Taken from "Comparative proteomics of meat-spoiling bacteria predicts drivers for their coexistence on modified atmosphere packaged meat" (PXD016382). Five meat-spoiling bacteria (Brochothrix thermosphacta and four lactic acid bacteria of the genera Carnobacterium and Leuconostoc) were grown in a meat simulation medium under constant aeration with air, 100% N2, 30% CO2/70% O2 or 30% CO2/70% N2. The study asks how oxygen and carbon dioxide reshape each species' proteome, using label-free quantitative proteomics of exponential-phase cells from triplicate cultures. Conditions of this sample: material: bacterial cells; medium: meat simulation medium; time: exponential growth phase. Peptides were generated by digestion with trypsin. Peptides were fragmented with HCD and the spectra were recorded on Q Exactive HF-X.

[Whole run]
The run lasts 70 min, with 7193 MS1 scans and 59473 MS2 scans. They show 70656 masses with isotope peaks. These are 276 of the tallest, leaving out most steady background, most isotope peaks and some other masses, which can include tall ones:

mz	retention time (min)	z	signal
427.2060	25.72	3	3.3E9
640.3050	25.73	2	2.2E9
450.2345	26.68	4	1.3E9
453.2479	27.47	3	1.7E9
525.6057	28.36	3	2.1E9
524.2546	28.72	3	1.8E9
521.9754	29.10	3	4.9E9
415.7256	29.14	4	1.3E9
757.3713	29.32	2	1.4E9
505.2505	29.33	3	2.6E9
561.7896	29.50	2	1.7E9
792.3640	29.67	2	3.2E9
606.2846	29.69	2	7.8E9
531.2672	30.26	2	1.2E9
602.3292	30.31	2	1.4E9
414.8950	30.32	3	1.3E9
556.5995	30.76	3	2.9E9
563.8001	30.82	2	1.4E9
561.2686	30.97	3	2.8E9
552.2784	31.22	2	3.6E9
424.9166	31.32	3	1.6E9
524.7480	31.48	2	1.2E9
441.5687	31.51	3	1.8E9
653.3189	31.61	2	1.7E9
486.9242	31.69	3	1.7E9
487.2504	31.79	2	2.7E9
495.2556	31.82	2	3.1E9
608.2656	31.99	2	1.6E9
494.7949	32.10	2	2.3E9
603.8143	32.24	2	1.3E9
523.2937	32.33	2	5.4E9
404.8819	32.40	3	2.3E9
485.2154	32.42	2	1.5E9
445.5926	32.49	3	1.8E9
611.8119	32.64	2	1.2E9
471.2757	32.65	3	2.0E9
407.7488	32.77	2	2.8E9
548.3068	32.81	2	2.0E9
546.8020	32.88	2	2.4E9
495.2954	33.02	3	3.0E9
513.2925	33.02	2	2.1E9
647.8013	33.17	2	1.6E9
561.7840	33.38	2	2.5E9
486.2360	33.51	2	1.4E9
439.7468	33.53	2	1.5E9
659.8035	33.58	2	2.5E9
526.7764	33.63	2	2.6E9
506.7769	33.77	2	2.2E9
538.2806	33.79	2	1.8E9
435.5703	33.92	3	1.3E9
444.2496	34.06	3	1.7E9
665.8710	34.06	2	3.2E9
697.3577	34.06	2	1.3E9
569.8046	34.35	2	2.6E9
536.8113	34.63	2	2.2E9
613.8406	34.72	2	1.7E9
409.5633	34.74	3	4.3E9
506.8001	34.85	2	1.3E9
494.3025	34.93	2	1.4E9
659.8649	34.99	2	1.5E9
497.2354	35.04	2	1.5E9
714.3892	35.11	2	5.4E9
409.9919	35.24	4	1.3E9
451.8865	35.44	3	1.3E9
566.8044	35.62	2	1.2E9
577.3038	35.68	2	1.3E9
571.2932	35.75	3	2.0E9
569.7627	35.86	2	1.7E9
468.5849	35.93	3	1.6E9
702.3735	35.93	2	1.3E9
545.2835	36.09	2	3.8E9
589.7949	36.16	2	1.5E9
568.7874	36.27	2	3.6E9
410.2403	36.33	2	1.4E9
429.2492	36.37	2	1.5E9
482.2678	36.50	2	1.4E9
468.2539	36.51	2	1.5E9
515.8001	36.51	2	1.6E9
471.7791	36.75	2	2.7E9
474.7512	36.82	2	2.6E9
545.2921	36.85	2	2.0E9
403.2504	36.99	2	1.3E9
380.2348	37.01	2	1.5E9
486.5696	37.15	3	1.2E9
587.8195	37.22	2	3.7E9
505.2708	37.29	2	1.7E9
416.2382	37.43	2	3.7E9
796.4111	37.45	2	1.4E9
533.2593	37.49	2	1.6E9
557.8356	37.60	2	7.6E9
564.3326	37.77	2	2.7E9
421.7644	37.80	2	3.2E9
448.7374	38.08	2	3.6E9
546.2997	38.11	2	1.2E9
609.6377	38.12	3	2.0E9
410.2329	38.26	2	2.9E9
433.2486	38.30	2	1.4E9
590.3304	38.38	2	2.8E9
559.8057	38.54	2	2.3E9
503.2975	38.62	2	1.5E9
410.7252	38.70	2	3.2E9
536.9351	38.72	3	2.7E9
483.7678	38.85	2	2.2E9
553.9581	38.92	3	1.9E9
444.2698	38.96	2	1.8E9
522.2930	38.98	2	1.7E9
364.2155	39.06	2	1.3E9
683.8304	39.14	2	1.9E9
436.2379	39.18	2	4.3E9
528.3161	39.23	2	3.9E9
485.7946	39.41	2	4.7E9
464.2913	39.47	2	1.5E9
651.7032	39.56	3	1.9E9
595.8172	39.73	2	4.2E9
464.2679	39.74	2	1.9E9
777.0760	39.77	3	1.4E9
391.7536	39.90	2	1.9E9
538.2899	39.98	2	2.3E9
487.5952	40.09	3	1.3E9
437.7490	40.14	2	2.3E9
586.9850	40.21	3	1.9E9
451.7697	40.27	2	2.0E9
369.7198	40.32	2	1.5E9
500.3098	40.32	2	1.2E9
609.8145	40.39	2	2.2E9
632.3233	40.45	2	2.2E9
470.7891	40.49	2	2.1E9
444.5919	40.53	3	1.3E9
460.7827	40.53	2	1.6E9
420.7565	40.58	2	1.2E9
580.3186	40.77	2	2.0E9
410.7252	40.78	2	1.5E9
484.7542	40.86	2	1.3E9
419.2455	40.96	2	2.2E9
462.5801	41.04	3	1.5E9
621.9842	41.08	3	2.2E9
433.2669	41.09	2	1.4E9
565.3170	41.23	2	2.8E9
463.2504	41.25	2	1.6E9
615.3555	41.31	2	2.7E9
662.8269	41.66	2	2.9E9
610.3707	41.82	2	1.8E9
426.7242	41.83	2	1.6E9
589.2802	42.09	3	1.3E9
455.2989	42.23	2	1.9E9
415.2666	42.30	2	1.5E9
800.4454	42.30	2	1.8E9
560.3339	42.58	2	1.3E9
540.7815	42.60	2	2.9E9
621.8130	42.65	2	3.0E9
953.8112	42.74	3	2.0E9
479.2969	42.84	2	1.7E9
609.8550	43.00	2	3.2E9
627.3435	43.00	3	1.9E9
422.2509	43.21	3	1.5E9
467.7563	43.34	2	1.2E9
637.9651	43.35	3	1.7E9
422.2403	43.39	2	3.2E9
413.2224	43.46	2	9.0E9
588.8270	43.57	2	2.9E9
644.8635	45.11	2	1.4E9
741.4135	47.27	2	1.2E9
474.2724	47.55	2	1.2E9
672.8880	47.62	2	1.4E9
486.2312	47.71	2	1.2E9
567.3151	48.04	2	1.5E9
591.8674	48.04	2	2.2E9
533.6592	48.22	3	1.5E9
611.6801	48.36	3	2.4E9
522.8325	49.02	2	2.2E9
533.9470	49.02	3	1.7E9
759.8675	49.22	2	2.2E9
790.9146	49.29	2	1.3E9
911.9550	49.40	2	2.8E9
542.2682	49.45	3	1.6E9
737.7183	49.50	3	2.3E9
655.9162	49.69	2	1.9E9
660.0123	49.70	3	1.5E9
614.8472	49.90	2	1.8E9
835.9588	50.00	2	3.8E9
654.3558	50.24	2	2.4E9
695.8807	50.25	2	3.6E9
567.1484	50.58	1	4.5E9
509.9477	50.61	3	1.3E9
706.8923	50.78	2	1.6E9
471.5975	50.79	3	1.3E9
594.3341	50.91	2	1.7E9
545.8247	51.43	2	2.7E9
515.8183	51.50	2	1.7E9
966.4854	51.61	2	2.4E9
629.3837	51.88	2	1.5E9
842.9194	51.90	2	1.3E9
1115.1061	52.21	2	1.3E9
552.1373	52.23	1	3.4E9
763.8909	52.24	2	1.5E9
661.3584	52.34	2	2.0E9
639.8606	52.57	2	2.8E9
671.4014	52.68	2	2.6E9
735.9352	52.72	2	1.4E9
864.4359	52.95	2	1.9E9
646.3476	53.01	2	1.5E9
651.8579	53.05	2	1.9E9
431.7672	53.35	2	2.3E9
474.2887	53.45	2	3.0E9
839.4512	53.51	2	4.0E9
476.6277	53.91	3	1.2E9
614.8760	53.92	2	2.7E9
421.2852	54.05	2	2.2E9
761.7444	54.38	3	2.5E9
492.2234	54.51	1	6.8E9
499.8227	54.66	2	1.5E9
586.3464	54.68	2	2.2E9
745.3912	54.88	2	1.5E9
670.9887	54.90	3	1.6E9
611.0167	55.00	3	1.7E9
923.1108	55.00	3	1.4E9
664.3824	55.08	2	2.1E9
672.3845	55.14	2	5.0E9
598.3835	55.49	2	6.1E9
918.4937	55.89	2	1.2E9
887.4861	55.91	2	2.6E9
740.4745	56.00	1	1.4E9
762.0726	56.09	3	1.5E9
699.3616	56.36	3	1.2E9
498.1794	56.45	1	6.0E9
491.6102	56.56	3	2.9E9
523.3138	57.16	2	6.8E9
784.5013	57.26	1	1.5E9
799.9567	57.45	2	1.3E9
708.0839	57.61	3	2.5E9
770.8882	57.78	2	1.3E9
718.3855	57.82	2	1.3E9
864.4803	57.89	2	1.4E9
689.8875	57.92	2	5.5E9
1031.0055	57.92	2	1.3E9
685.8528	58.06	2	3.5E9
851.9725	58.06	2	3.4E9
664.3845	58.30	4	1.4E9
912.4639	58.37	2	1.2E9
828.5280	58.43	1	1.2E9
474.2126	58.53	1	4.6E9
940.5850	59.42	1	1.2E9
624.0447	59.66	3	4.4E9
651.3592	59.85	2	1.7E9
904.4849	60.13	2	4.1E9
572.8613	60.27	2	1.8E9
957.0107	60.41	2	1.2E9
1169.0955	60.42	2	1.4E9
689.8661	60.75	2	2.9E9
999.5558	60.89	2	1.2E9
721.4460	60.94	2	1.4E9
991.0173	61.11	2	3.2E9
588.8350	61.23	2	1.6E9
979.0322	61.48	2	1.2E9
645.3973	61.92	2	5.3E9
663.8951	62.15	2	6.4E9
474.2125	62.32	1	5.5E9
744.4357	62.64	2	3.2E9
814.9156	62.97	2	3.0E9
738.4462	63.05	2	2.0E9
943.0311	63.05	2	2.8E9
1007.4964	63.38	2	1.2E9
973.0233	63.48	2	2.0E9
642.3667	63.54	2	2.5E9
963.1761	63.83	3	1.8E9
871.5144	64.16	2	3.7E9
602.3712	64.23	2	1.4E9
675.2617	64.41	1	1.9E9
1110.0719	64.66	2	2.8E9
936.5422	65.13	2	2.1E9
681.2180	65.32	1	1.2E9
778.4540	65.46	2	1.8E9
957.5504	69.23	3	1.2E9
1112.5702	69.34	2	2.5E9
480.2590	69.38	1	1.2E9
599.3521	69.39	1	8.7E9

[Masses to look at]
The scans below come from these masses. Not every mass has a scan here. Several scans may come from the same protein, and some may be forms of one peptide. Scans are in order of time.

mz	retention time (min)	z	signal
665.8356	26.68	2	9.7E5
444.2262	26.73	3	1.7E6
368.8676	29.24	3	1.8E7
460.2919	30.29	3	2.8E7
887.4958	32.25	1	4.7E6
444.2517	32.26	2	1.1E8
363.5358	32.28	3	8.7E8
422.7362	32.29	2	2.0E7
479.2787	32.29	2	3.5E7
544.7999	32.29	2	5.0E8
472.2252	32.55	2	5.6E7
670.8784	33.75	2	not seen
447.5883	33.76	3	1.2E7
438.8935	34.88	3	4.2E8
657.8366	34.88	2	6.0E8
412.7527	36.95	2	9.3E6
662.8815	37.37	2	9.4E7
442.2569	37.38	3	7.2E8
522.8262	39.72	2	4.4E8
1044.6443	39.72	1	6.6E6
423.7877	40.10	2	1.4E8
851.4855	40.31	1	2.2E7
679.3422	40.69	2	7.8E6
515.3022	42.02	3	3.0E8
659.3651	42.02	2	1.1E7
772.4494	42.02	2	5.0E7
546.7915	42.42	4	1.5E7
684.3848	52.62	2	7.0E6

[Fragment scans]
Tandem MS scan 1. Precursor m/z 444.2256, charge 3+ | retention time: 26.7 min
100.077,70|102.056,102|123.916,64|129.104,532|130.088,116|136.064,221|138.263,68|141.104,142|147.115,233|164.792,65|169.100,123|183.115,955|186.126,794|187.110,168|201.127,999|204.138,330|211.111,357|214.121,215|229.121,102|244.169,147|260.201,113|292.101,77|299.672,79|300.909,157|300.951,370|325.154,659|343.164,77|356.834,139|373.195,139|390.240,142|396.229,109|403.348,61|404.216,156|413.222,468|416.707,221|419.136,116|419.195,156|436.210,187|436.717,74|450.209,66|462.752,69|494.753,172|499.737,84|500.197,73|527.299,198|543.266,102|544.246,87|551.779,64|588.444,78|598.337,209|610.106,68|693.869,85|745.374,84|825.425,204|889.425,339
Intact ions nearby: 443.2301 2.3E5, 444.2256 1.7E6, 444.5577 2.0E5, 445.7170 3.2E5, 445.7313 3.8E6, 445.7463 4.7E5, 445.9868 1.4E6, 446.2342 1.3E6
Fragment matches: 147.115 is y1 +K, 204.138 is y2 +G, 390.240 is y4 +SV, 527.299 is y5 +H, 598.337 is y6 +A, 299.672 is y6++, 745.374 is y7 +M[Oxidation], 373.195 is y7++, 416.707 is y8++ +S, 889.425 is y9 +G, 494.753 is y10++ +V, 551.779 is y11++ +N, 229.121 is b2 +EV, 343.164 is b3 +N, 129.104 is y1-H2O, 130.088 is y1-NH3, 186.126 is y2-H2O, 187.110 is y2-NH3, 825.425 is y9-CH4SO, 436.210 is y9-H2O++, 462.752 is y10-CH4SO++, 543.266 is y11-NH3++, 211.111 is b2-H2O, 325.154 is b3-H2O, 102.056 is a1, 201.127 is a2, 214.121 is internal-VN, 292.101 is internal-GSM[Oxidation]
Suggested sequence: EVNVGSM[Oxidation]AHSVGK - near certain

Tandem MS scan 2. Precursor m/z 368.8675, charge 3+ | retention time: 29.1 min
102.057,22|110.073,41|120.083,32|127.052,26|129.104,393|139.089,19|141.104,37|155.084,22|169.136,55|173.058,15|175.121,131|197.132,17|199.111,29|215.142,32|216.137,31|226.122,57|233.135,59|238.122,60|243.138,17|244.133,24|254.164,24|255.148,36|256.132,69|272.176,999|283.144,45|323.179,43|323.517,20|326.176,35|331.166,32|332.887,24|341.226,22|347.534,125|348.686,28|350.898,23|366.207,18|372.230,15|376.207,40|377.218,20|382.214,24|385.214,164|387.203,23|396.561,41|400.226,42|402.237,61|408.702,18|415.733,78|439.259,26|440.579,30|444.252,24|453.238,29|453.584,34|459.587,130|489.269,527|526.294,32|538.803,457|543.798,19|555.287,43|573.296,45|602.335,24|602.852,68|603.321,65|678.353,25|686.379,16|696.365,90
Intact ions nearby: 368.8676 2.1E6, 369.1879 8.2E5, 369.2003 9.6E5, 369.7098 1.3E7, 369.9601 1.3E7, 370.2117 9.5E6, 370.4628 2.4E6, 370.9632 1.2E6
Fragment matches: 175.121 is y1 +R, 272.176 is y2 +P, 387.203 is y3 +D, 602.335 is y5 +SK, 255.148 is y2-NH3, 408.702 is b7-NH3++, 233.135 is a2
Suggested sequence: M[Oxidation]IEISKDPR - very likely

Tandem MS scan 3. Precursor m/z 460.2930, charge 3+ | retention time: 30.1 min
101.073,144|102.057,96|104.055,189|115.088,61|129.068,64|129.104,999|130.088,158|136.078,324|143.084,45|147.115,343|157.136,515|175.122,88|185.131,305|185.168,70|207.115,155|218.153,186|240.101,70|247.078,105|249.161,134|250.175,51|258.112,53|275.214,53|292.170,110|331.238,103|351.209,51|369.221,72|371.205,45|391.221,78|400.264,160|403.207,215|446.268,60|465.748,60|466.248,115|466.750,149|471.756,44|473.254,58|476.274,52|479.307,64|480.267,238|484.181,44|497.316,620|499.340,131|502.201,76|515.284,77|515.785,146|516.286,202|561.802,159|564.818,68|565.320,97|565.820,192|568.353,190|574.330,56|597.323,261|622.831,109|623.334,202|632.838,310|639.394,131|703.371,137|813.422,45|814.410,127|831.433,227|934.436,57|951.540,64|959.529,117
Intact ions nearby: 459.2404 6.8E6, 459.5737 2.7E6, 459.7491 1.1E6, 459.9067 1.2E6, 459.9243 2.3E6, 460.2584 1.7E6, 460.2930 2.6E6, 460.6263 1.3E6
Fragment matches: 147.115 is y1 +K, 400.264 is y4 +PGV, 497.316 is y5 +P, 249.161 is y5++, 568.353 is y6 +A, 639.394 is y7 +A, 129.104 is b2++ +KK, 130.088 is y1-NH3, 351.209 is internal-PPGV, 101.073 is Q immonium, 102.057 is E immonium
Suggested sequence: KKLIEQAAPPGVK - very likely
Another precursor seems to contribute: LAAYKQEQDIAK (3+), giving 185.131 is b2, 218.153 is y2, 331.238 is y3, 446.268 is y4, 574.330 is y5, 703.371 is y6, 831.433 is y7, 959.529 is y8

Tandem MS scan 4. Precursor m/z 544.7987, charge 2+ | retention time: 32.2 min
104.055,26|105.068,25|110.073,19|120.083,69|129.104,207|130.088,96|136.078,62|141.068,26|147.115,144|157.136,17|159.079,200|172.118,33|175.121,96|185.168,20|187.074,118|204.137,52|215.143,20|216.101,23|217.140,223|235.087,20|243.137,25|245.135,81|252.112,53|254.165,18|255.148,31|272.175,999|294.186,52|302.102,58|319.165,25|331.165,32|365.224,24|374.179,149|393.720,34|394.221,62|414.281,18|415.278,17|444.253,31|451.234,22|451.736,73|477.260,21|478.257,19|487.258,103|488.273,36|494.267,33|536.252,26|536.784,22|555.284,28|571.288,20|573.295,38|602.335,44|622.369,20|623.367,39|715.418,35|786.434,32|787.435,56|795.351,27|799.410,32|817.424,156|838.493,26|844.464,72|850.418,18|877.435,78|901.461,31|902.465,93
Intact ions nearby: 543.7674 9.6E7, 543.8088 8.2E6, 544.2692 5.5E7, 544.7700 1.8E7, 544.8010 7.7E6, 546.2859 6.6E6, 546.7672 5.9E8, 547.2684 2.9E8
Relative to scan 2, the neutral mass is about 16.00 Da lighter. Recurring here: that scan's y1, y2 and y5.
Fragment matches: 175.121 is y1 +R, 272.175 is y2 +P, 602.335 is y5 +SKD, 715.418 is y6 +I, 844.464 is y7 +E, 245.135 is b2 +MI, 374.179 is b3 +E, 817.424 is b7, 254.165 is y2-H2O, 255.148 is y2-NH3, 799.410 is b7-H2O, 217.140 is a2, 215.143 is internal-IE-CO, 243.137 is internal-IE, 331.165 is internal-SKD, 444.253 is internal-ISKD, 104.055 is M immonium
Suggested sequence: MIEISKDPR - near certain

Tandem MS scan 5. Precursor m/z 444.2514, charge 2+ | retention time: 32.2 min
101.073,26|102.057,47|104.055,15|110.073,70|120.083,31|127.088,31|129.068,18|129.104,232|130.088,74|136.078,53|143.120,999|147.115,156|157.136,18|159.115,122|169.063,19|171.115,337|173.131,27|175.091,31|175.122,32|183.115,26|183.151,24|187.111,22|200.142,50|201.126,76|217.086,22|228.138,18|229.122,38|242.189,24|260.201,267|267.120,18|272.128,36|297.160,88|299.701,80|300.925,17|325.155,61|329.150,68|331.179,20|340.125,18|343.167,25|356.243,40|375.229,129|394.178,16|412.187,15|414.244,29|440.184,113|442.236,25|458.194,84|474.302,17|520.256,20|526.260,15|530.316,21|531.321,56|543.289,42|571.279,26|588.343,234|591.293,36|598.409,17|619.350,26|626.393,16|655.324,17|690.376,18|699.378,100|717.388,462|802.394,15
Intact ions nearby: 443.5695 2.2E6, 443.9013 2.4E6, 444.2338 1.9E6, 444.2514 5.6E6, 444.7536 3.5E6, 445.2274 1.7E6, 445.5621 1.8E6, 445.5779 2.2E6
Fragment matches: 147.115 is y1 +K, 260.201 is y2 +I, 375.229 is y3 +D, 474.302 is y4 +V, 531.321 is y5 +G, 588.343 is y6 +G, 717.388 is y7 +E, 171.115 is b2 +AV, 129.104 is y1-H2O, 130.088 is y1-NH3, 242.189 is y2-H2O, 699.378 is y7-H2O, 143.120 is a2, 201.126 is internal-VE-CO, 229.122 is internal-VE, 272.128 is internal-GVD, 329.150 is internal-GGVD, 343.167 is internal-VEGG, 102.057 is E immonium
Suggested sequence: AVEGGVDIK - near certain

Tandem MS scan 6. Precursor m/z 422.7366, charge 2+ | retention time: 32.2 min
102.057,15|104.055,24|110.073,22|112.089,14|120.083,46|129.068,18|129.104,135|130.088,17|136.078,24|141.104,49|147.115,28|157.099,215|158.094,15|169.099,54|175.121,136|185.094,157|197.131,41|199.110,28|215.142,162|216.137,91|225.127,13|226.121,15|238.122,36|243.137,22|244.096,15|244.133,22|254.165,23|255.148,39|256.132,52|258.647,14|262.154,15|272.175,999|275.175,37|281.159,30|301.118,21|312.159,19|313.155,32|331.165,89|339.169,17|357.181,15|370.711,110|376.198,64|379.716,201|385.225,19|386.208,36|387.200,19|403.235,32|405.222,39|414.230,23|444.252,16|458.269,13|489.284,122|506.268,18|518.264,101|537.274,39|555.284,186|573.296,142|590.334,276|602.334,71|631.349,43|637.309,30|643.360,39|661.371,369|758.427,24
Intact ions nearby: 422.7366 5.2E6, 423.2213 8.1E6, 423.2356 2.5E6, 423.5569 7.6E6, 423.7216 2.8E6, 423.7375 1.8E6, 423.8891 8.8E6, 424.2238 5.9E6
Compared with scan 4, this peptide measures about 244.12 Da lighter. The two peak together, so the shorter may have broken off the longer in the ion source. The peaks in common include that scan's y1, y2 and y5. Moved by the same mass: that scan's b7 to 573.296 (b5 here).
Fragment matches: 175.121 is y1 +R, 272.175 is y2 +P, 387.200 is y3 +D, 602.334 is y5 +SK, 243.137 is b2 +EI, 458.269 is b4 +SK, 573.296 is b5 +D, 158.094 is y1-NH3, 254.165 is y2-H2O, 255.148 is y2-NH3, 225.127 is b2-H2O, 312.159 is b3-H2O, 555.284 is b5-H2O, 102.057 is a1, 215.142 is a2, 313.155 is internal-SKD-H2O, 331.165 is internal-SKD, 444.252 is internal-ISKD, 112.089 is R-NH3 immonium
Suggested sequence: EISKDPR - very likely

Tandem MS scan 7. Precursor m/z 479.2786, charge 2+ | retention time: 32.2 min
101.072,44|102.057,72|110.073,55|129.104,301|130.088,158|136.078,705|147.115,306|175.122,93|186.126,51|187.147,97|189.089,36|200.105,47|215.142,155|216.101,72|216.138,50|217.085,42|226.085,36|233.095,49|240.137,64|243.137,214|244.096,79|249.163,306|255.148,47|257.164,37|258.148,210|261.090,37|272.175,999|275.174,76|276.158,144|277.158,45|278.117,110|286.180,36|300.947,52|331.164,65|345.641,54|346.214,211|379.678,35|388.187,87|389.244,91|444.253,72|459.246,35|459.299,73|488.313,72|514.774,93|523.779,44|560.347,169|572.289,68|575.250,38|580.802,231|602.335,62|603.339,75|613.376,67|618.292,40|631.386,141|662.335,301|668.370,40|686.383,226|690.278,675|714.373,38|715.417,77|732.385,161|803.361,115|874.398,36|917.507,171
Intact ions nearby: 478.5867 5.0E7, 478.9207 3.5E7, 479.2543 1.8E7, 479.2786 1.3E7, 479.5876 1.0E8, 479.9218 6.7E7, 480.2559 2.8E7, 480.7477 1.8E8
Compared with scan 6, this peptide measures about 113.08 Da heavier. The two peak together, so the shorter may have broken off the longer in the ion source. The peaks in common include that scan's y1, y2 and y5. Shifted by that mass: that scan's b5 to 686.383 (b6 here).
Fragment matches: 175.122 is y1 +R, 272.175 is y2 +P, 602.335 is y5 +SKD, 715.417 is y6 +I, 243.137 is b2 +IE, 286.180 is b5++ +ISK, 686.383 is b6 +D, 255.148 is y2-NH3, 668.370 is b6-H2O, 215.142 is a2, 331.164 is internal-SKD, 444.253 is internal-ISKD, 102.057 is E immonium
Suggested sequence: IEISKDPR - near certain

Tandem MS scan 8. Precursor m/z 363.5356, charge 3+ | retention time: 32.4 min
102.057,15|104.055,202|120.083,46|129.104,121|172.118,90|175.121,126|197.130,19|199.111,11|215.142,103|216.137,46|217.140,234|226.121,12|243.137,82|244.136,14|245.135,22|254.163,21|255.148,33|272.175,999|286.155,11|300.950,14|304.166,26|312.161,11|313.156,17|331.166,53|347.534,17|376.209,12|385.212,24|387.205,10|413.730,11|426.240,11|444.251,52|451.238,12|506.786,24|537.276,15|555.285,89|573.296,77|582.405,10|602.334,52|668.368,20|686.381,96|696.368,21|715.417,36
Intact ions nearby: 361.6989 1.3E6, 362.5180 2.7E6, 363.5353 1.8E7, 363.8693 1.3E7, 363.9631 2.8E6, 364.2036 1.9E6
The same neutral mass as scan 4, at another charge and at about the same time. Shared peaks include that scan's b2, y1, y2, y5 and y6.
Fragment matches: 175.121 is y1 +R, 272.175 is y2 +P, 387.205 is y3 +D, 602.334 is y5 +SK, 715.417 is y6 +I, 245.135 is b2 +MI, 254.163 is y2-H2O, 255.148 is y2-NH3, 413.730 is y7-H2O++, 217.140 is a2, 215.142 is internal-IE-CO, 216.137 is internal-SK, 243.137 is internal-IE, 313.156 is internal-SKD-H2O, 331.166 is internal-SKD, 444.251 is internal-ISKD, 102.057 is E immonium, 104.055 is M immonium
Suggested sequence: MIEISKDPR - near certain

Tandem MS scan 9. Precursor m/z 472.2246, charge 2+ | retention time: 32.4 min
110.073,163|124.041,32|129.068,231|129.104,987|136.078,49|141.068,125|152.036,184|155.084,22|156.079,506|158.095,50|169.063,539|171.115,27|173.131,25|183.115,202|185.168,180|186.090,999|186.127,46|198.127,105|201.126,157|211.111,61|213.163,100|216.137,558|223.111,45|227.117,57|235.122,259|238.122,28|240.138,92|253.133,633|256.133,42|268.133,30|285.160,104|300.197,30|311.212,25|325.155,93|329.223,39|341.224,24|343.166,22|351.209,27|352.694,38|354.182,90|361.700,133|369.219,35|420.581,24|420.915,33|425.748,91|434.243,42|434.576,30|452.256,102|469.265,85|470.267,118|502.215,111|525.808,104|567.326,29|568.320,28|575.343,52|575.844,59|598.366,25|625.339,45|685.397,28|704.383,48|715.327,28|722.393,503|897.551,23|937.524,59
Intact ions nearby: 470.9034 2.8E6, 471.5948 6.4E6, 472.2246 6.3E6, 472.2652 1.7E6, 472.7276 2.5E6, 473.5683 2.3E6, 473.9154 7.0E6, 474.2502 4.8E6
Fragment matches: 156.079 is y1 +H, 227.117 is y2 +A, 502.215 is y5 +GSM, 715.327 is y7 +NV, 343.166 is b3 +EVN, 211.111 is b2-H2O, 325.155 is b3-H2O, 201.126 is a2, 110.073 is H immonium
Suggested sequence: EVNVGSMAH - likely

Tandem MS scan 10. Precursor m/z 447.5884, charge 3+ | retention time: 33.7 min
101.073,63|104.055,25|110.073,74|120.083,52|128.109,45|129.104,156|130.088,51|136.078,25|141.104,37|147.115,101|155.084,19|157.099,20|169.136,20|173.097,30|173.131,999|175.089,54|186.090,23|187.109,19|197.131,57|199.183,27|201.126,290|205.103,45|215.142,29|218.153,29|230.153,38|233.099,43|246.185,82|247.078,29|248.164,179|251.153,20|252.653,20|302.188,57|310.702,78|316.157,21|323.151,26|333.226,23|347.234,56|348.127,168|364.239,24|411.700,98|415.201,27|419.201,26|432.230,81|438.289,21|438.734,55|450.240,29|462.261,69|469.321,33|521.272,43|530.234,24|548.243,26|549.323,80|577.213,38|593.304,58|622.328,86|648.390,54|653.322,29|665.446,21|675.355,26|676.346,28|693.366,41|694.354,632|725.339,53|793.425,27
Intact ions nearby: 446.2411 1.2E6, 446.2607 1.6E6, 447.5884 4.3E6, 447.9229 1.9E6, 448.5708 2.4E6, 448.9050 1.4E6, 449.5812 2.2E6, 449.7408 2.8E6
Fragment matches: 147.115 is y1 +K, 248.164 is y2 +T, 450.240 is y3 +W[Oxidation], 622.328 is y5 +TA, 693.366 is y6 +A, 364.239 is b3 +LLH, 549.323 is b5 +GQ, 648.390 is b6 +V, 129.104 is y1-H2O, 130.088 is y1-NH3, 230.153 is y2-H2O, 432.230 is y3-H2O, 675.355 is y6-H2O, 676.346 is y6-NH3, 199.183 is a2, 101.073 is Q immonium, 110.073 is H immonium
Suggested sequence: LLHGQVATAW[Oxidation]TK - very likely

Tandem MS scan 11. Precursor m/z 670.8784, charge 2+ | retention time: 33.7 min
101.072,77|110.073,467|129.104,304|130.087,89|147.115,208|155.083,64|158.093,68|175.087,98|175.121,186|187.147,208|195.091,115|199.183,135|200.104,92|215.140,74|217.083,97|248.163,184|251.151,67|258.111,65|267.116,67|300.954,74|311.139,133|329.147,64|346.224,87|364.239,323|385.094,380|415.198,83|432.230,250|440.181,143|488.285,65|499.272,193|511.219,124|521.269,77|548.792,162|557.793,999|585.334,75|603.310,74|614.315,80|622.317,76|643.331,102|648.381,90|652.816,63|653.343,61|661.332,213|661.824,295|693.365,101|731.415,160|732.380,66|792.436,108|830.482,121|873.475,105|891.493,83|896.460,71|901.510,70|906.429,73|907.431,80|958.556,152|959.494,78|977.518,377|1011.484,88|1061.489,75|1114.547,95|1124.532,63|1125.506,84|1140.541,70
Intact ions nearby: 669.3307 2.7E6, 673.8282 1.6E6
The same neutral mass as scan 10, in a different charge state and at about the same time. Recurring here: that scan's b3, b6, y1, y2, y5 and y6.
Fragment matches: 147.115 is y1 +K, 248.163 is y2 +T, 521.269 is y4 +AW[Oxidation], 622.317 is y5 +T, 693.365 is y6 +A, 792.436 is y7 +V, 977.518 is y9 +GQ, 557.793 is y10++ +H, 364.239 is b3 +LLH, 648.381 is b6 +GQV, 129.104 is y1-H2O, 130.087 is y1-NH3, 432.230 is y3-H2O, 959.494 is y9-H2O, 548.792 is y10-H2O++, 346.224 is b3-H2O, 199.183 is a2, 195.091 is internal-HG, 251.151 is internal-LH, 101.072 is Q immonium, 110.073 is H immonium
Suggested sequence: LLHGQVATAW[Oxidation]TK - likely

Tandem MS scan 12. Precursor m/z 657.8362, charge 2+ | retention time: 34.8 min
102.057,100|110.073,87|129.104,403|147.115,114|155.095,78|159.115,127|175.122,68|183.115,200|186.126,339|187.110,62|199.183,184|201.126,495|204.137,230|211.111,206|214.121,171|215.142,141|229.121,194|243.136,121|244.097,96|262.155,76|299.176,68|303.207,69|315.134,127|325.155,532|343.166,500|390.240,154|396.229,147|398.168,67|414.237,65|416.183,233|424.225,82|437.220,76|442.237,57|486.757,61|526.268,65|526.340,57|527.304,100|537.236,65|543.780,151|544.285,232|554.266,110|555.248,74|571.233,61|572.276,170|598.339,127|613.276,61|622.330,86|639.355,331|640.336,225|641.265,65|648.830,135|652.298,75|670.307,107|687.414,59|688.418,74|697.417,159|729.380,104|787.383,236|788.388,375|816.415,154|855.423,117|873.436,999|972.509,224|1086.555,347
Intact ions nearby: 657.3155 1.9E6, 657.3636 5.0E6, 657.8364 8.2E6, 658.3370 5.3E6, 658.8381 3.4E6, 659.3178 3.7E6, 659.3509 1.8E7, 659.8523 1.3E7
Against scan 1, this peptide measures about 16.00 Da lighter. Recurring here: that scan's b2, b3, y1, y2, y4, y5 and y6. Moved by the same mass, divided by the ion's charge: that scan's y7 to 729.380, y9 to 873.436, y10++ to 486.757, y11++ to 543.780.
Fragment matches: 147.115 is y1 +K, 204.137 is y2 +G, 303.207 is y3 +V, 390.240 is y4 +S, 527.304 is y5 +H, 598.339 is y6 +A, 729.380 is y7 +M, 816.415 is y8 +S, 873.436 is y9 +G, 437.220 is y9++, 972.509 is y10 +V, 486.757 is y10++, 1086.555 is y11 +N, 543.780 is y11++, 229.121 is b2 +EV, 343.166 is b3 +N, 442.237 is b4 +V, 129.104 is y1-H2O, 186.126 is y2-H2O, 187.110 is y2-NH3, 855.423 is y9-H2O, 211.111 is b2-H2O, 325.155 is b3-H2O, 424.225 is b4-H2O, 102.057 is a1, 201.126 is a2, 414.237 is a4, 648.830 is precursor-H2O++, 214.121 is internal-VN, 110.073 is H immonium
Suggested sequence: EVNVGSMAHSVGK - near certain

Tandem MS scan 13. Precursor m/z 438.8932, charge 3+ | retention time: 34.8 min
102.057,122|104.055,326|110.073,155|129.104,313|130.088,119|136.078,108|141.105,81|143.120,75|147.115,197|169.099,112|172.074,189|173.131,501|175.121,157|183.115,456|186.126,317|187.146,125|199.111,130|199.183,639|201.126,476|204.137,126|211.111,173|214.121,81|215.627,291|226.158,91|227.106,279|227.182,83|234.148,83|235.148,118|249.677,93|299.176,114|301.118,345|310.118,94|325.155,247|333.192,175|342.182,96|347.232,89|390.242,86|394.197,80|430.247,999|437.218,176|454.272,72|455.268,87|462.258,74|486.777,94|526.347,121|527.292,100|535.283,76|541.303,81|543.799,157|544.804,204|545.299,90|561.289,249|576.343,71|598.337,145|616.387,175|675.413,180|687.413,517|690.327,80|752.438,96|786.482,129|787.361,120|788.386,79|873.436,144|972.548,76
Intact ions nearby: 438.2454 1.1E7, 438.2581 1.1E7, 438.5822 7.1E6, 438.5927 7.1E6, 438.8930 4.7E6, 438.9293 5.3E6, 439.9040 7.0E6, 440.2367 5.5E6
The same neutral mass as scan 12, in a different charge state and at about the same time. Recurring here: that scan's y1, y2, y4, y5, y6, y9 and y9++.
Fragment matches: 147.115 is y1 +K, 204.137 is y2 +G, 390.242 is y4 +SV, 527.292 is y5 +H, 598.337 is y6 +A, 873.436 is y9 +GSM, 437.218 is y9++, 129.104 is y1-H2O, 130.088 is y1-NH3, 186.126 is y2-H2O, 211.111 is b2-H2O, 325.155 is b3-H2O, 102.057 is a1, 201.126 is a2, 104.055 is M immonium, 110.073 is H immonium
Suggested sequence: EVNVGSMAHSVGK - near certain
Another precursor seems to contribute: IINGEVPKDLSK (3+), giving 234.148 is y2, 347.232 is y3, 462.258 is y4, 687.413 is y6, 786.482 is y7, 972.548 is y9

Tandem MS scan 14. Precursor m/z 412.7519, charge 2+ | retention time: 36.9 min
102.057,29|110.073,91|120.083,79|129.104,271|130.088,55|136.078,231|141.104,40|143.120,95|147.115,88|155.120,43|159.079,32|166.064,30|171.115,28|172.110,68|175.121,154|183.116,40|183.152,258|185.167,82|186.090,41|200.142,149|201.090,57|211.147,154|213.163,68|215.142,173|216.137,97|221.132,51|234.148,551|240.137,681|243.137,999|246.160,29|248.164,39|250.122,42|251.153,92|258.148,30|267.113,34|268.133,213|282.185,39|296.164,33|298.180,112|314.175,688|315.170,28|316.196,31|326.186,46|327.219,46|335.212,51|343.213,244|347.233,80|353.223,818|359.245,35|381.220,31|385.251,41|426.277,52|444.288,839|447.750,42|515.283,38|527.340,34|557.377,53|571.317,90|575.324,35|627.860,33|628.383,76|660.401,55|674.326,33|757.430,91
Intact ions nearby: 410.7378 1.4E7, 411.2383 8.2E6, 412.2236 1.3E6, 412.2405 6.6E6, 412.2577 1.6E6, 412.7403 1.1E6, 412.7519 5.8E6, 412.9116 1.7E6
Fragment matches: 147.115 is y1 +K, 234.148 is y2 +S, 347.233 is y3 +I, 444.288 is y4 +P, 557.377 is y5 +I, 268.133 is b3 +AN[Ammonia-loss]V, 381.220 is b4 +I, 129.104 is y1-H2O, 130.088 is y1-NH3, 216.137 is y2-H2O, 426.277 is y4-H2O, 250.122 is b3-H2O, 240.137 is a3, 353.223 is a4, 298.180 is internal-PIS
Suggested sequence: AN[Ammonia-loss]VIPISK - toss-up

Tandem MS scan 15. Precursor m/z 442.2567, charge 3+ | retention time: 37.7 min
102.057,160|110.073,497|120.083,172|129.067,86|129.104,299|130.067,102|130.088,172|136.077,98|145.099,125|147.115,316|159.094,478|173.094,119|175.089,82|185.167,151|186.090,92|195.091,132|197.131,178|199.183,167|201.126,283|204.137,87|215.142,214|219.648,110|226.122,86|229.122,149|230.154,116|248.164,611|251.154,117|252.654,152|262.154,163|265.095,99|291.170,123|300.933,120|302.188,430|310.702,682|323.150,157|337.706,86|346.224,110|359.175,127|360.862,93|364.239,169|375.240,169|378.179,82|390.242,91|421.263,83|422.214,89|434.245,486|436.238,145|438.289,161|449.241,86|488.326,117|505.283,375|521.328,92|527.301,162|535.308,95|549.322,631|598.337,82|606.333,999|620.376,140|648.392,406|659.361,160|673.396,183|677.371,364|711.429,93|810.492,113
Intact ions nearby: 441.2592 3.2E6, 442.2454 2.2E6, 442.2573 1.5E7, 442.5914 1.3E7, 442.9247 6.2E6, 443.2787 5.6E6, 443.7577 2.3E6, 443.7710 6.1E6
Against scan 10, this peptide measures about 16.00 Da lighter. Recurring here: that scan's b3, b5, b6, y1 and y2. Shifted by that mass: that scan's y3 to 434.245, y5 to 606.333, y6 to 677.371.
Fragment matches: 147.115 is y1 +K, 248.164 is y2 +T, 434.245 is y3 +W, 505.283 is y4 +A, 606.333 is y5 +T, 677.371 is y6 +A, 364.239 is b3 +LLH, 421.263 is b4 +G, 549.322 is b5 +Q, 648.392 is b6 +V, 129.104 is y1-H2O, 130.088 is y1-NH3, 230.154 is y2-H2O, 659.361 is y6-H2O, 199.183 is a2, 521.328 is a5, 145.099 is internal-AT-CO, 173.094 is internal-AT, 186.090 is internal-GQ, 195.091 is internal-HG, 251.154 is internal-LH, 323.150 is internal-HGQ, 359.175 is internal-TAW, 436.238 is internal-LHGQ, 110.073 is H immonium, 159.094 is W immonium
Suggested sequence: LLHGQVATAWTK - near certain

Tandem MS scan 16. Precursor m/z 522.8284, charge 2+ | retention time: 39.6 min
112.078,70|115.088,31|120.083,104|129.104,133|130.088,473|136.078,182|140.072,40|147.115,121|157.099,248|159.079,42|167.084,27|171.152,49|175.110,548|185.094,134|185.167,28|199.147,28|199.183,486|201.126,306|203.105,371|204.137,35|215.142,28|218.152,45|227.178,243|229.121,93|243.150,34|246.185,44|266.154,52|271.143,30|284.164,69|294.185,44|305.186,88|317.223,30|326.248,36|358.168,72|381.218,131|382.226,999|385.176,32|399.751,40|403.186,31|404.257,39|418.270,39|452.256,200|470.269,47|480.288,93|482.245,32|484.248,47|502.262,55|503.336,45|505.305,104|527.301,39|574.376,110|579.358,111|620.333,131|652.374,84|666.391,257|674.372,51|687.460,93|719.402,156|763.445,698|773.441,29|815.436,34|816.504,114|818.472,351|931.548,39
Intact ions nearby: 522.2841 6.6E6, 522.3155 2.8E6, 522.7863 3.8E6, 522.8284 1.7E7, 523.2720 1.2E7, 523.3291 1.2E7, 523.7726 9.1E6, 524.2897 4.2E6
Fragment matches: 147.115 is y1 +K, 218.152 is y2 +A, 317.223 is y3 +V, 418.270 is y4 +T, 620.333 is y6 +SD, 719.402 is y7 +V, 818.472 is y8 +V, 227.178 is b2 +II, 326.248 is b3 +V, 129.104 is y1-H2O, 130.088 is y1-NH3, 201.126 is y2-NH3, 199.183 is a2, 403.186 is internal-VSDT
Suggested sequence: IIVVSDTVAK - near certain
Another precursor seems to contribute: DIELASLRK (2+), giving 229.121 is b2, 358.168 is b3, 503.336 is y4, 574.376 is y5, 687.460 is y6, 816.504 is y7

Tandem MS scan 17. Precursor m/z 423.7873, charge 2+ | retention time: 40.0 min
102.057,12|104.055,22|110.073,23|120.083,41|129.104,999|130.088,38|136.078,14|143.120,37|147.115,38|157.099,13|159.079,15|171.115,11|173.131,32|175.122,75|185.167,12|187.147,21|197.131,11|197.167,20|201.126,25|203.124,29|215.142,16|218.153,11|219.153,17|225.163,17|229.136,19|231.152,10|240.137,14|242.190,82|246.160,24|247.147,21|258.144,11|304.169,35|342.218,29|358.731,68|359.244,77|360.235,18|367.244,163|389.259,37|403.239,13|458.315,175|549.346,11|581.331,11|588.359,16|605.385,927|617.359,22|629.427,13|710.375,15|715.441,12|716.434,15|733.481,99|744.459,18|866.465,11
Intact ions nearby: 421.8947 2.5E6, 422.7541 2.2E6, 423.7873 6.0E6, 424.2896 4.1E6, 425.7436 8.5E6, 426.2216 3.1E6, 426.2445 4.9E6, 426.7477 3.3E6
Fragment matches: 175.122 is y1 +R, 246.160 is y2 +A, 359.244 is y3 +L, 458.315 is y4 +V, 605.385 is y5 +F, 733.481 is y6 +K, 367.244 is y6++, 242.190 is b2 +IK, 389.259 is b3 +F, 229.136 is y2-NH3, 342.218 is y3-NH3, 588.359 is y5-NH3, 358.731 is y6-NH3++, 225.163 is b2-NH3, 219.153 is internal-FV-CO, 247.147 is internal-FV, 360.235 is internal-FVL, 120.083 is F immonium
Suggested sequence: IKFVLAR - near certain

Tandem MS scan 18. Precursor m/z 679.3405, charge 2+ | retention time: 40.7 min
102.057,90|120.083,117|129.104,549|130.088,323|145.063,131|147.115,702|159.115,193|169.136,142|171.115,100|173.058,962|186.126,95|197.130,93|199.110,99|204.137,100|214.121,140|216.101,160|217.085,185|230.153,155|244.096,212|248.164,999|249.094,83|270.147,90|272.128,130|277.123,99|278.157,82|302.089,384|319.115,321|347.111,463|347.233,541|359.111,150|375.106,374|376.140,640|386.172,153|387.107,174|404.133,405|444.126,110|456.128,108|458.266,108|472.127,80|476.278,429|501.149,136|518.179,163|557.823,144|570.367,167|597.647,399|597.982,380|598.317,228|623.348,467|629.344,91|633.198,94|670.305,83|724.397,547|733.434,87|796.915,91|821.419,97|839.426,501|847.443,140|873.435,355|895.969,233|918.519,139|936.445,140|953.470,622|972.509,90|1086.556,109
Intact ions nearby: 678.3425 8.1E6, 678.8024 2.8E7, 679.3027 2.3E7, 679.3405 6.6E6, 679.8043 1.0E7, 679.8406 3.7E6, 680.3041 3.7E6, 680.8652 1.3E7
Relative to scan 12, this peptide measures about 43.01 Da heavier. Recurring here: that scan's y1, y2, y9, y10 and y11. Shifted by that mass: scan 12's b2 to 272.128, b3 to 386.172.
Fragment matches: 147.115 is y1 +K, 204.137 is y2 +G, 873.435 is y9, 972.509 is y10 +V, 1086.556 is y11 +N, 173.058 is b1 +[Carbamyl]-E, 272.128 is b2 +V, 386.172 is b3 +N, 129.104 is y1-H2O, 130.088 is y1-NH3, 186.126 is y2-H2O, 145.063 is a1, 102.057 is E immonium
Suggested sequence: [Carbamyl]-EVNVGSMAHSVGK - very likely

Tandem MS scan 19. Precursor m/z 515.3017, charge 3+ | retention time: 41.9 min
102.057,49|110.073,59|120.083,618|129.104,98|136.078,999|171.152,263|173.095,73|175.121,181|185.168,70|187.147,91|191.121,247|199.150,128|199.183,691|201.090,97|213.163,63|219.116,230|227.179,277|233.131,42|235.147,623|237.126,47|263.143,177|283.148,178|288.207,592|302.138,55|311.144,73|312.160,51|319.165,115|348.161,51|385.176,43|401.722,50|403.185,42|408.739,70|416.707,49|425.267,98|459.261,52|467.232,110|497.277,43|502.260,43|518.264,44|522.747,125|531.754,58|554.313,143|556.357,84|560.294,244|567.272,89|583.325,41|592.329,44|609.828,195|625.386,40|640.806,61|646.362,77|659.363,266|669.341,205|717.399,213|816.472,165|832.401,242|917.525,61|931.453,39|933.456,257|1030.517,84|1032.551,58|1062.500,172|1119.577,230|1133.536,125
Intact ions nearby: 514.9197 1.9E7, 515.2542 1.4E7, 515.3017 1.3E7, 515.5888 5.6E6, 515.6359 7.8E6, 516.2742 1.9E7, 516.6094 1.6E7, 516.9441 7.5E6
Against scan 16, the neutral mass is about 499.24 Da heavier. The peaks in common include that scan's b2. Shifted by that mass: scan 16's y1 to 646.362 (y5 here), y2 to 717.399 (y6 here), y3 to 816.472 (y7 here), y4 to 917.525 (y8 here), y6 to 1119.577 (y10 here).
Fragment matches: 175.121 is y1 +R, 288.207 is y2 +L, 518.264 is y4 +DD, 646.362 is y5 +K, 717.399 is y6 +A, 816.472 is y7 +V, 408.739 is y7++, 917.525 is y8 +T, 459.261 is y8++, 1032.551 is y9 +D, 1119.577 is y10 +S, 560.294 is y10++, 609.828 is y11++ +V, 659.363 is y12++ +V, 227.179 is b2 +II, 199.183 is a2, 302.138 is internal-VSD, 403.185 is internal-VSDT
Suggested sequence: IIVVSDTVAKDDLR - near certain

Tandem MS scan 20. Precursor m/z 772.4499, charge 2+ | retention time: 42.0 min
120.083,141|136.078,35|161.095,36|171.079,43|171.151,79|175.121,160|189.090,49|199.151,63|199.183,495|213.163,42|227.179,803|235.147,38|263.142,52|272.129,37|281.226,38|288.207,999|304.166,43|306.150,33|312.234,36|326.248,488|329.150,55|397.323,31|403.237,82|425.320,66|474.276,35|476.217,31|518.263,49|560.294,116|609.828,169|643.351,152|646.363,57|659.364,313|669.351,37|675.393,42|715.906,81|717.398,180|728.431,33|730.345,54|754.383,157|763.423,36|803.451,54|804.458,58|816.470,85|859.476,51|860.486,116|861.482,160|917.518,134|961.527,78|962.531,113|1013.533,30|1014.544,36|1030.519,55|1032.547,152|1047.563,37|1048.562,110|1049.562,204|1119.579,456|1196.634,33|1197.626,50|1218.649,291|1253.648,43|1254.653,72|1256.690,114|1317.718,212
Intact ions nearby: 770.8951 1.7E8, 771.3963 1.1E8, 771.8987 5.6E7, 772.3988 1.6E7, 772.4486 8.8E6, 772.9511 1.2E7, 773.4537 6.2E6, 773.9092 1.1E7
Same neutral mass as scan 19, at another charge and at about the same time. The peaks in common include that scan's y6, y7, y8, y9, y10, y10++, y11++ and y12++.
Fragment matches: 175.121 is y1 +R, 288.207 is y2 +L, 403.237 is y3 +D, 518.263 is y4 +D, 646.363 is y5 +K, 717.398 is y6 +A, 816.470 is y7 +V, 917.518 is y8 +T, 1032.547 is y9 +D, 1119.579 is y10 +S, 560.294 is y10++, 1218.649 is y11 +V, 609.828 is y11++, 1317.718 is y12 +V, 659.364 is y12++, 715.906 is y13++ +I, 227.179 is b2 +II, 326.248 is b3 +V, 425.320 is b4 +V, 728.431 is b7 +SDT, 1256.690 is b12, 1014.544 is y9-H2O, 199.183 is a2, 397.323 is a4, 213.163 is internal-IV, 312.234 is internal-IVV
Suggested sequence: IIVVSDTVAKDDLR - near certain

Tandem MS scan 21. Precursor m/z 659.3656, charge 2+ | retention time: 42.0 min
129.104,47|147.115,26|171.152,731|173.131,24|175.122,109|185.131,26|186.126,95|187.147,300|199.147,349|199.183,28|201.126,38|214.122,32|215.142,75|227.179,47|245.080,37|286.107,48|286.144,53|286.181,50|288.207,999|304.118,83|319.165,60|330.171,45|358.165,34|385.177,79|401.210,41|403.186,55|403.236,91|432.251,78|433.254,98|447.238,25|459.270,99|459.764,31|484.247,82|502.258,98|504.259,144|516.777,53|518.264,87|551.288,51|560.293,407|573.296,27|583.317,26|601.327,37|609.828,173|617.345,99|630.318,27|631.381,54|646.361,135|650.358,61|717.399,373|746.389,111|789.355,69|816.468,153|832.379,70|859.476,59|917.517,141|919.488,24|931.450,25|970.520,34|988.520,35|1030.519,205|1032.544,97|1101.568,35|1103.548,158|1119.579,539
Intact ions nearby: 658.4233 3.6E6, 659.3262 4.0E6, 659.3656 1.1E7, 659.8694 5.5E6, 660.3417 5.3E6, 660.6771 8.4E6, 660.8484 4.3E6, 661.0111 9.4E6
Compared with scan 19, the neutral mass is about 226.17 Da lighter. The two peak together, so the shorter may have broken off the longer in the ion source. Recurring here: that scan's y5, y6, y7, y8, y9, y10, y10++ and y11++.
Fragment matches: 175.122 is y1 +R, 288.207 is y2 +L, 403.236 is y3 +D, 518.264 is y4 +D, 646.361 is y5 +K, 717.399 is y6 +A, 816.468 is y7 +V, 917.517 is y8 +T, 1032.544 is y9 +D, 516.777 is y9++, 1119.579 is y10 +S, 560.293 is y10++, 609.828 is y11++ +V, 199.147 is b2 +VV, 286.181 is b3 +S, 401.210 is b4 +D, 502.258 is b5 +T, 601.327 is b6 +V, 1030.519 is b10, 1101.568 is y10-H2O, 551.288 is y10-H2O++, 484.247 is b5-H2O, 583.317 is b6-H2O, 171.152 is a2, 650.358 is precursor-H2O++, 173.131 is internal-TV-CO, 201.126 is internal-TV, 286.107 is internal-SDT-H2O, 304.118 is internal-SDT, 403.186 is internal-VSDT
Suggested sequence: VVSDTVAKDDLR - near certain

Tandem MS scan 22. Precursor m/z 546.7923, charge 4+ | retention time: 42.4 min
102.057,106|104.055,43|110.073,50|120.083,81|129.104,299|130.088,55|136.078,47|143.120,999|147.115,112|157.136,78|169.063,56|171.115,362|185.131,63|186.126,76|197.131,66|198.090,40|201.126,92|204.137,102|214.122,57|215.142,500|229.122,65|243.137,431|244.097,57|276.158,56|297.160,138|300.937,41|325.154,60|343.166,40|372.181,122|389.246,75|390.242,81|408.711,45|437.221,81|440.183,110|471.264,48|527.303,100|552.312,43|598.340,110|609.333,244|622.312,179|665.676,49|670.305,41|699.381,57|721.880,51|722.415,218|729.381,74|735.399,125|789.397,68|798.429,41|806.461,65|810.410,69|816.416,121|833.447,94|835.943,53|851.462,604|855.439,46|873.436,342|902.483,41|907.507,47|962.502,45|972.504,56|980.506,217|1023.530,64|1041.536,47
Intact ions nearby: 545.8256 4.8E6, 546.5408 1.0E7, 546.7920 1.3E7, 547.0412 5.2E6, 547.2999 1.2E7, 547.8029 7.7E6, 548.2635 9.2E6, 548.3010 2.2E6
Fragment matches: 147.115 is y1 +K, 204.137 is y2 +G, 390.242 is y4 +SV, 527.303 is y5 +H, 598.340 is y6 +A, 729.381 is y7 +M, 816.416 is y8 +S, 408.711 is y8++, 873.436 is y9 +G, 437.221 is y9++, 972.504 is y10 +V, 721.880 is y14++, 835.943 is y16++ +DI, 171.115 is b2 +AV, 129.104 is y1-H2O, 130.088 is y1-NH3, 186.126 is y2-H2O, 143.120 is a2, 201.126 is internal-VE-CO, 214.122 is internal-VN, 229.122 is internal-VE, 244.097 is internal-EGG, 325.154 is internal-EVN-H2O, 343.166 is internal-EVN, 471.264 is internal-KEVN, 102.057 is E immonium, 104.055 is M immonium, 110.073 is H immonium
Suggested sequence: AVEGGVDIKEVNVGSMAHSVGK as its M+1 isotope - near certain

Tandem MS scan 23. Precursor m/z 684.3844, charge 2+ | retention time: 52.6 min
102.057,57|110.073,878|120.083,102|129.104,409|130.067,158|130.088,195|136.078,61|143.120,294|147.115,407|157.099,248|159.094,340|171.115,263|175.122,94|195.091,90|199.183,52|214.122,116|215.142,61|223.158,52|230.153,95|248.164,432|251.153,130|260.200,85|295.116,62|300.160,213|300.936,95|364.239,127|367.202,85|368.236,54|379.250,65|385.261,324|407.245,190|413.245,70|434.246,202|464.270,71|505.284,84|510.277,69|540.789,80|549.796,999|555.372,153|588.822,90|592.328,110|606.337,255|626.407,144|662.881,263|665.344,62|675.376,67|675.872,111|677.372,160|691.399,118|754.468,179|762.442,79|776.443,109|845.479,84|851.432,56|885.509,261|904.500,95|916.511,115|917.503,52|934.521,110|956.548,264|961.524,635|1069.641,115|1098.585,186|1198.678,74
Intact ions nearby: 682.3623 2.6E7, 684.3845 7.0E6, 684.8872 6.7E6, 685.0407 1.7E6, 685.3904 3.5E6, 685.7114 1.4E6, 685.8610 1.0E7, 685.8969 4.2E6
Relative to scan 15, this peptide measures about 43.01 Da heavier. Shared peaks include scan 15's y1, y2, y3, y4 and y6. Moved by the same mass: that scan's b3 to 407.245, b4 to 464.270, b5 to 592.328, b6 to 691.399.
Fragment matches: 147.115 is y1 +K, 248.164 is y2 +T, 434.246 is y3 +W, 505.284 is y4 +A, 677.372 is y6 +AT, 776.443 is y7 +V, 904.500 is y8 +Q, 961.524 is y9 +G, 1098.585 is y10 +H, 549.796 is y10++, 606.337 is y11++ +L, 157.099 is b1 +[Carbamyl]-L, 407.245 is b3 +LH, 464.270 is b4 +G, 592.328 is b5 +Q, 691.399 is b6 +V, 762.442 is b7 +A, 934.521 is b9 +TA, 130.088 is y1-NH3, 230.153 is y2-H2O, 540.789 is y10-H2O++, 845.479 is b8-H2O, 916.511 is b9-H2O, 917.503 is b9-NH3, 129.104 is a1, 379.250 is a3, 675.376 is precursor-H2O++, 675.872 is precursor-NH3++, 143.120 is internal-VA-CO, 171.115 is internal-VA, 195.091 is internal-HG, 223.158 is internal-LH-CO, 251.153 is internal-LH, 110.073 is H immonium, 159.094 is W immonium
Suggested sequence: [Carbamyl]-LLHGQVATAWTK - very likely

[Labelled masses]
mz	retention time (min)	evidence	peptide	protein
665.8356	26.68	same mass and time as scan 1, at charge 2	EVNVGSM[Oxidation]AHSVGK	PTS system mannose-specific EIIAB component (A0A2R8A4Z0)
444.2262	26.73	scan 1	EVNVGSM[Oxidation]AHSVGK	PTS system mannose-specific EIIAB component (A0A2R8A4Z0)
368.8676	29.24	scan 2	M[Oxidation]IEISKDPR	PTS system mannose-specific EIIAB component (A0A2R8A4Z0)
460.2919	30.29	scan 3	KKLIEQAAPPGVK	PTS system mannose-specific EIIAB component (A0A2R8A4Z0)
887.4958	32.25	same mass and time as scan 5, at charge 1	AVEGGVDIK	PTS system mannose-specific EIIAB component (A0A2R8A4Z0)
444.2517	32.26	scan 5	AVEGGVDIK	PTS system mannose-specific EIIAB component (A0A2R8A4Z0)
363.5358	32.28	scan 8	MIEISKDPR	PTS system mannose-specific EIIAB component (A0A2R8A4Z0)
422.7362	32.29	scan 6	EISKDPR	PTS system mannose-specific EIIAB component (A0A2R8A4Z0)
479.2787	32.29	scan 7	IEISKDPR	PTS system mannose-specific EIIAB component (A0A2R8A4Z0)
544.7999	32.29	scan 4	MIEISKDPR	PTS system mannose-specific EIIAB component (A0A2R8A4Z0)
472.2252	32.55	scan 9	EVNVGSMAH (uncertain)	PTS system mannose-specific EIIAB component (A0A2R8A4Z0), if the peptide is right
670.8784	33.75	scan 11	LLHGQVATAW[Oxidation]TK (uncertain)	PTS system mannose-specific EIIAB component (A0A2R8A4Z0), if the peptide is right
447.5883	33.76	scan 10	LLHGQVATAW[Oxidation]TK	PTS system mannose-specific EIIAB component (A0A2R8A4Z0)
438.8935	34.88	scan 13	EVNVGSMAHSVGK	PTS system mannose-specific EIIAB component (A0A2R8A4Z0)
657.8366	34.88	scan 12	EVNVGSMAHSVGK	PTS system mannose-specific EIIAB component (A0A2R8A4Z0)
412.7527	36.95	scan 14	AN[Ammonia-loss]VIPISK (uncertain)	PTS system mannose-specific EIIAB component (A0A2R8A4Z0), if the peptide is right
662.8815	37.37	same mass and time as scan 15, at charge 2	LLHGQVATAWTK	PTS system mannose-specific EIIAB component (A0A2R8A4Z0)
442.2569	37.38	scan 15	LLHGQVATAWTK	PTS system mannose-specific EIIAB component (A0A2R8A4Z0)
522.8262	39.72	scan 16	IIVVSDTVAK	PTS system mannose-specific EIIAB component (A0A2R8A4Z0)
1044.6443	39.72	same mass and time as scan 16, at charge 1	IIVVSDTVAK	PTS system mannose-specific EIIAB component (A0A2R8A4Z0)
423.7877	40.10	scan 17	IKFVLAR	PTS system mannose-specific EIIAB component (A0A2R8A4Z0)
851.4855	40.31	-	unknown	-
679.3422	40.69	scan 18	[Carbamyl]-EVNVGSMAHSVGK	PTS system mannose-specific EIIAB component (A0A2R8A4Z0)
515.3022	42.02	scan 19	IIVVSDTVAKDDLR	PTS system mannose-specific EIIAB component (A0A2R8A4Z0)
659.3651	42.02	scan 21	VVSDTVAKDDLR	PTS system mannose-specific EIIAB component (A0A2R8A4Z0)
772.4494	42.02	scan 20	IIVVSDTVAKDDLR	PTS system mannose-specific EIIAB component (A0A2R8A4Z0)
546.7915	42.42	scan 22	AVEGGVDIKEVNVGSMAHSVGK as its M+1 isotope	PTS system mannose-specific EIIAB component (A0A2R8A4Z0)
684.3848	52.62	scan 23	[Carbamyl]-LLHGQVATAWTK	PTS system mannose-specific EIIAB component (A0A2R8A4Z0)

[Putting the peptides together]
- Scans 1, 2, 3, 4, 5, 6, 7, 8, 10, 12, 13, 15, 16, 17, 18, 19, 20, 21, 22 and 23: 12 peptides of PTS system mannose-specific EIIAB component (CKN69_02930, A0A2R8A4Z0). These scans cover residues 164-170, 175-186, 193-219, 228-236 and 255-276 of its 331 residues. Scans 9, 11 and 14 may belong here too.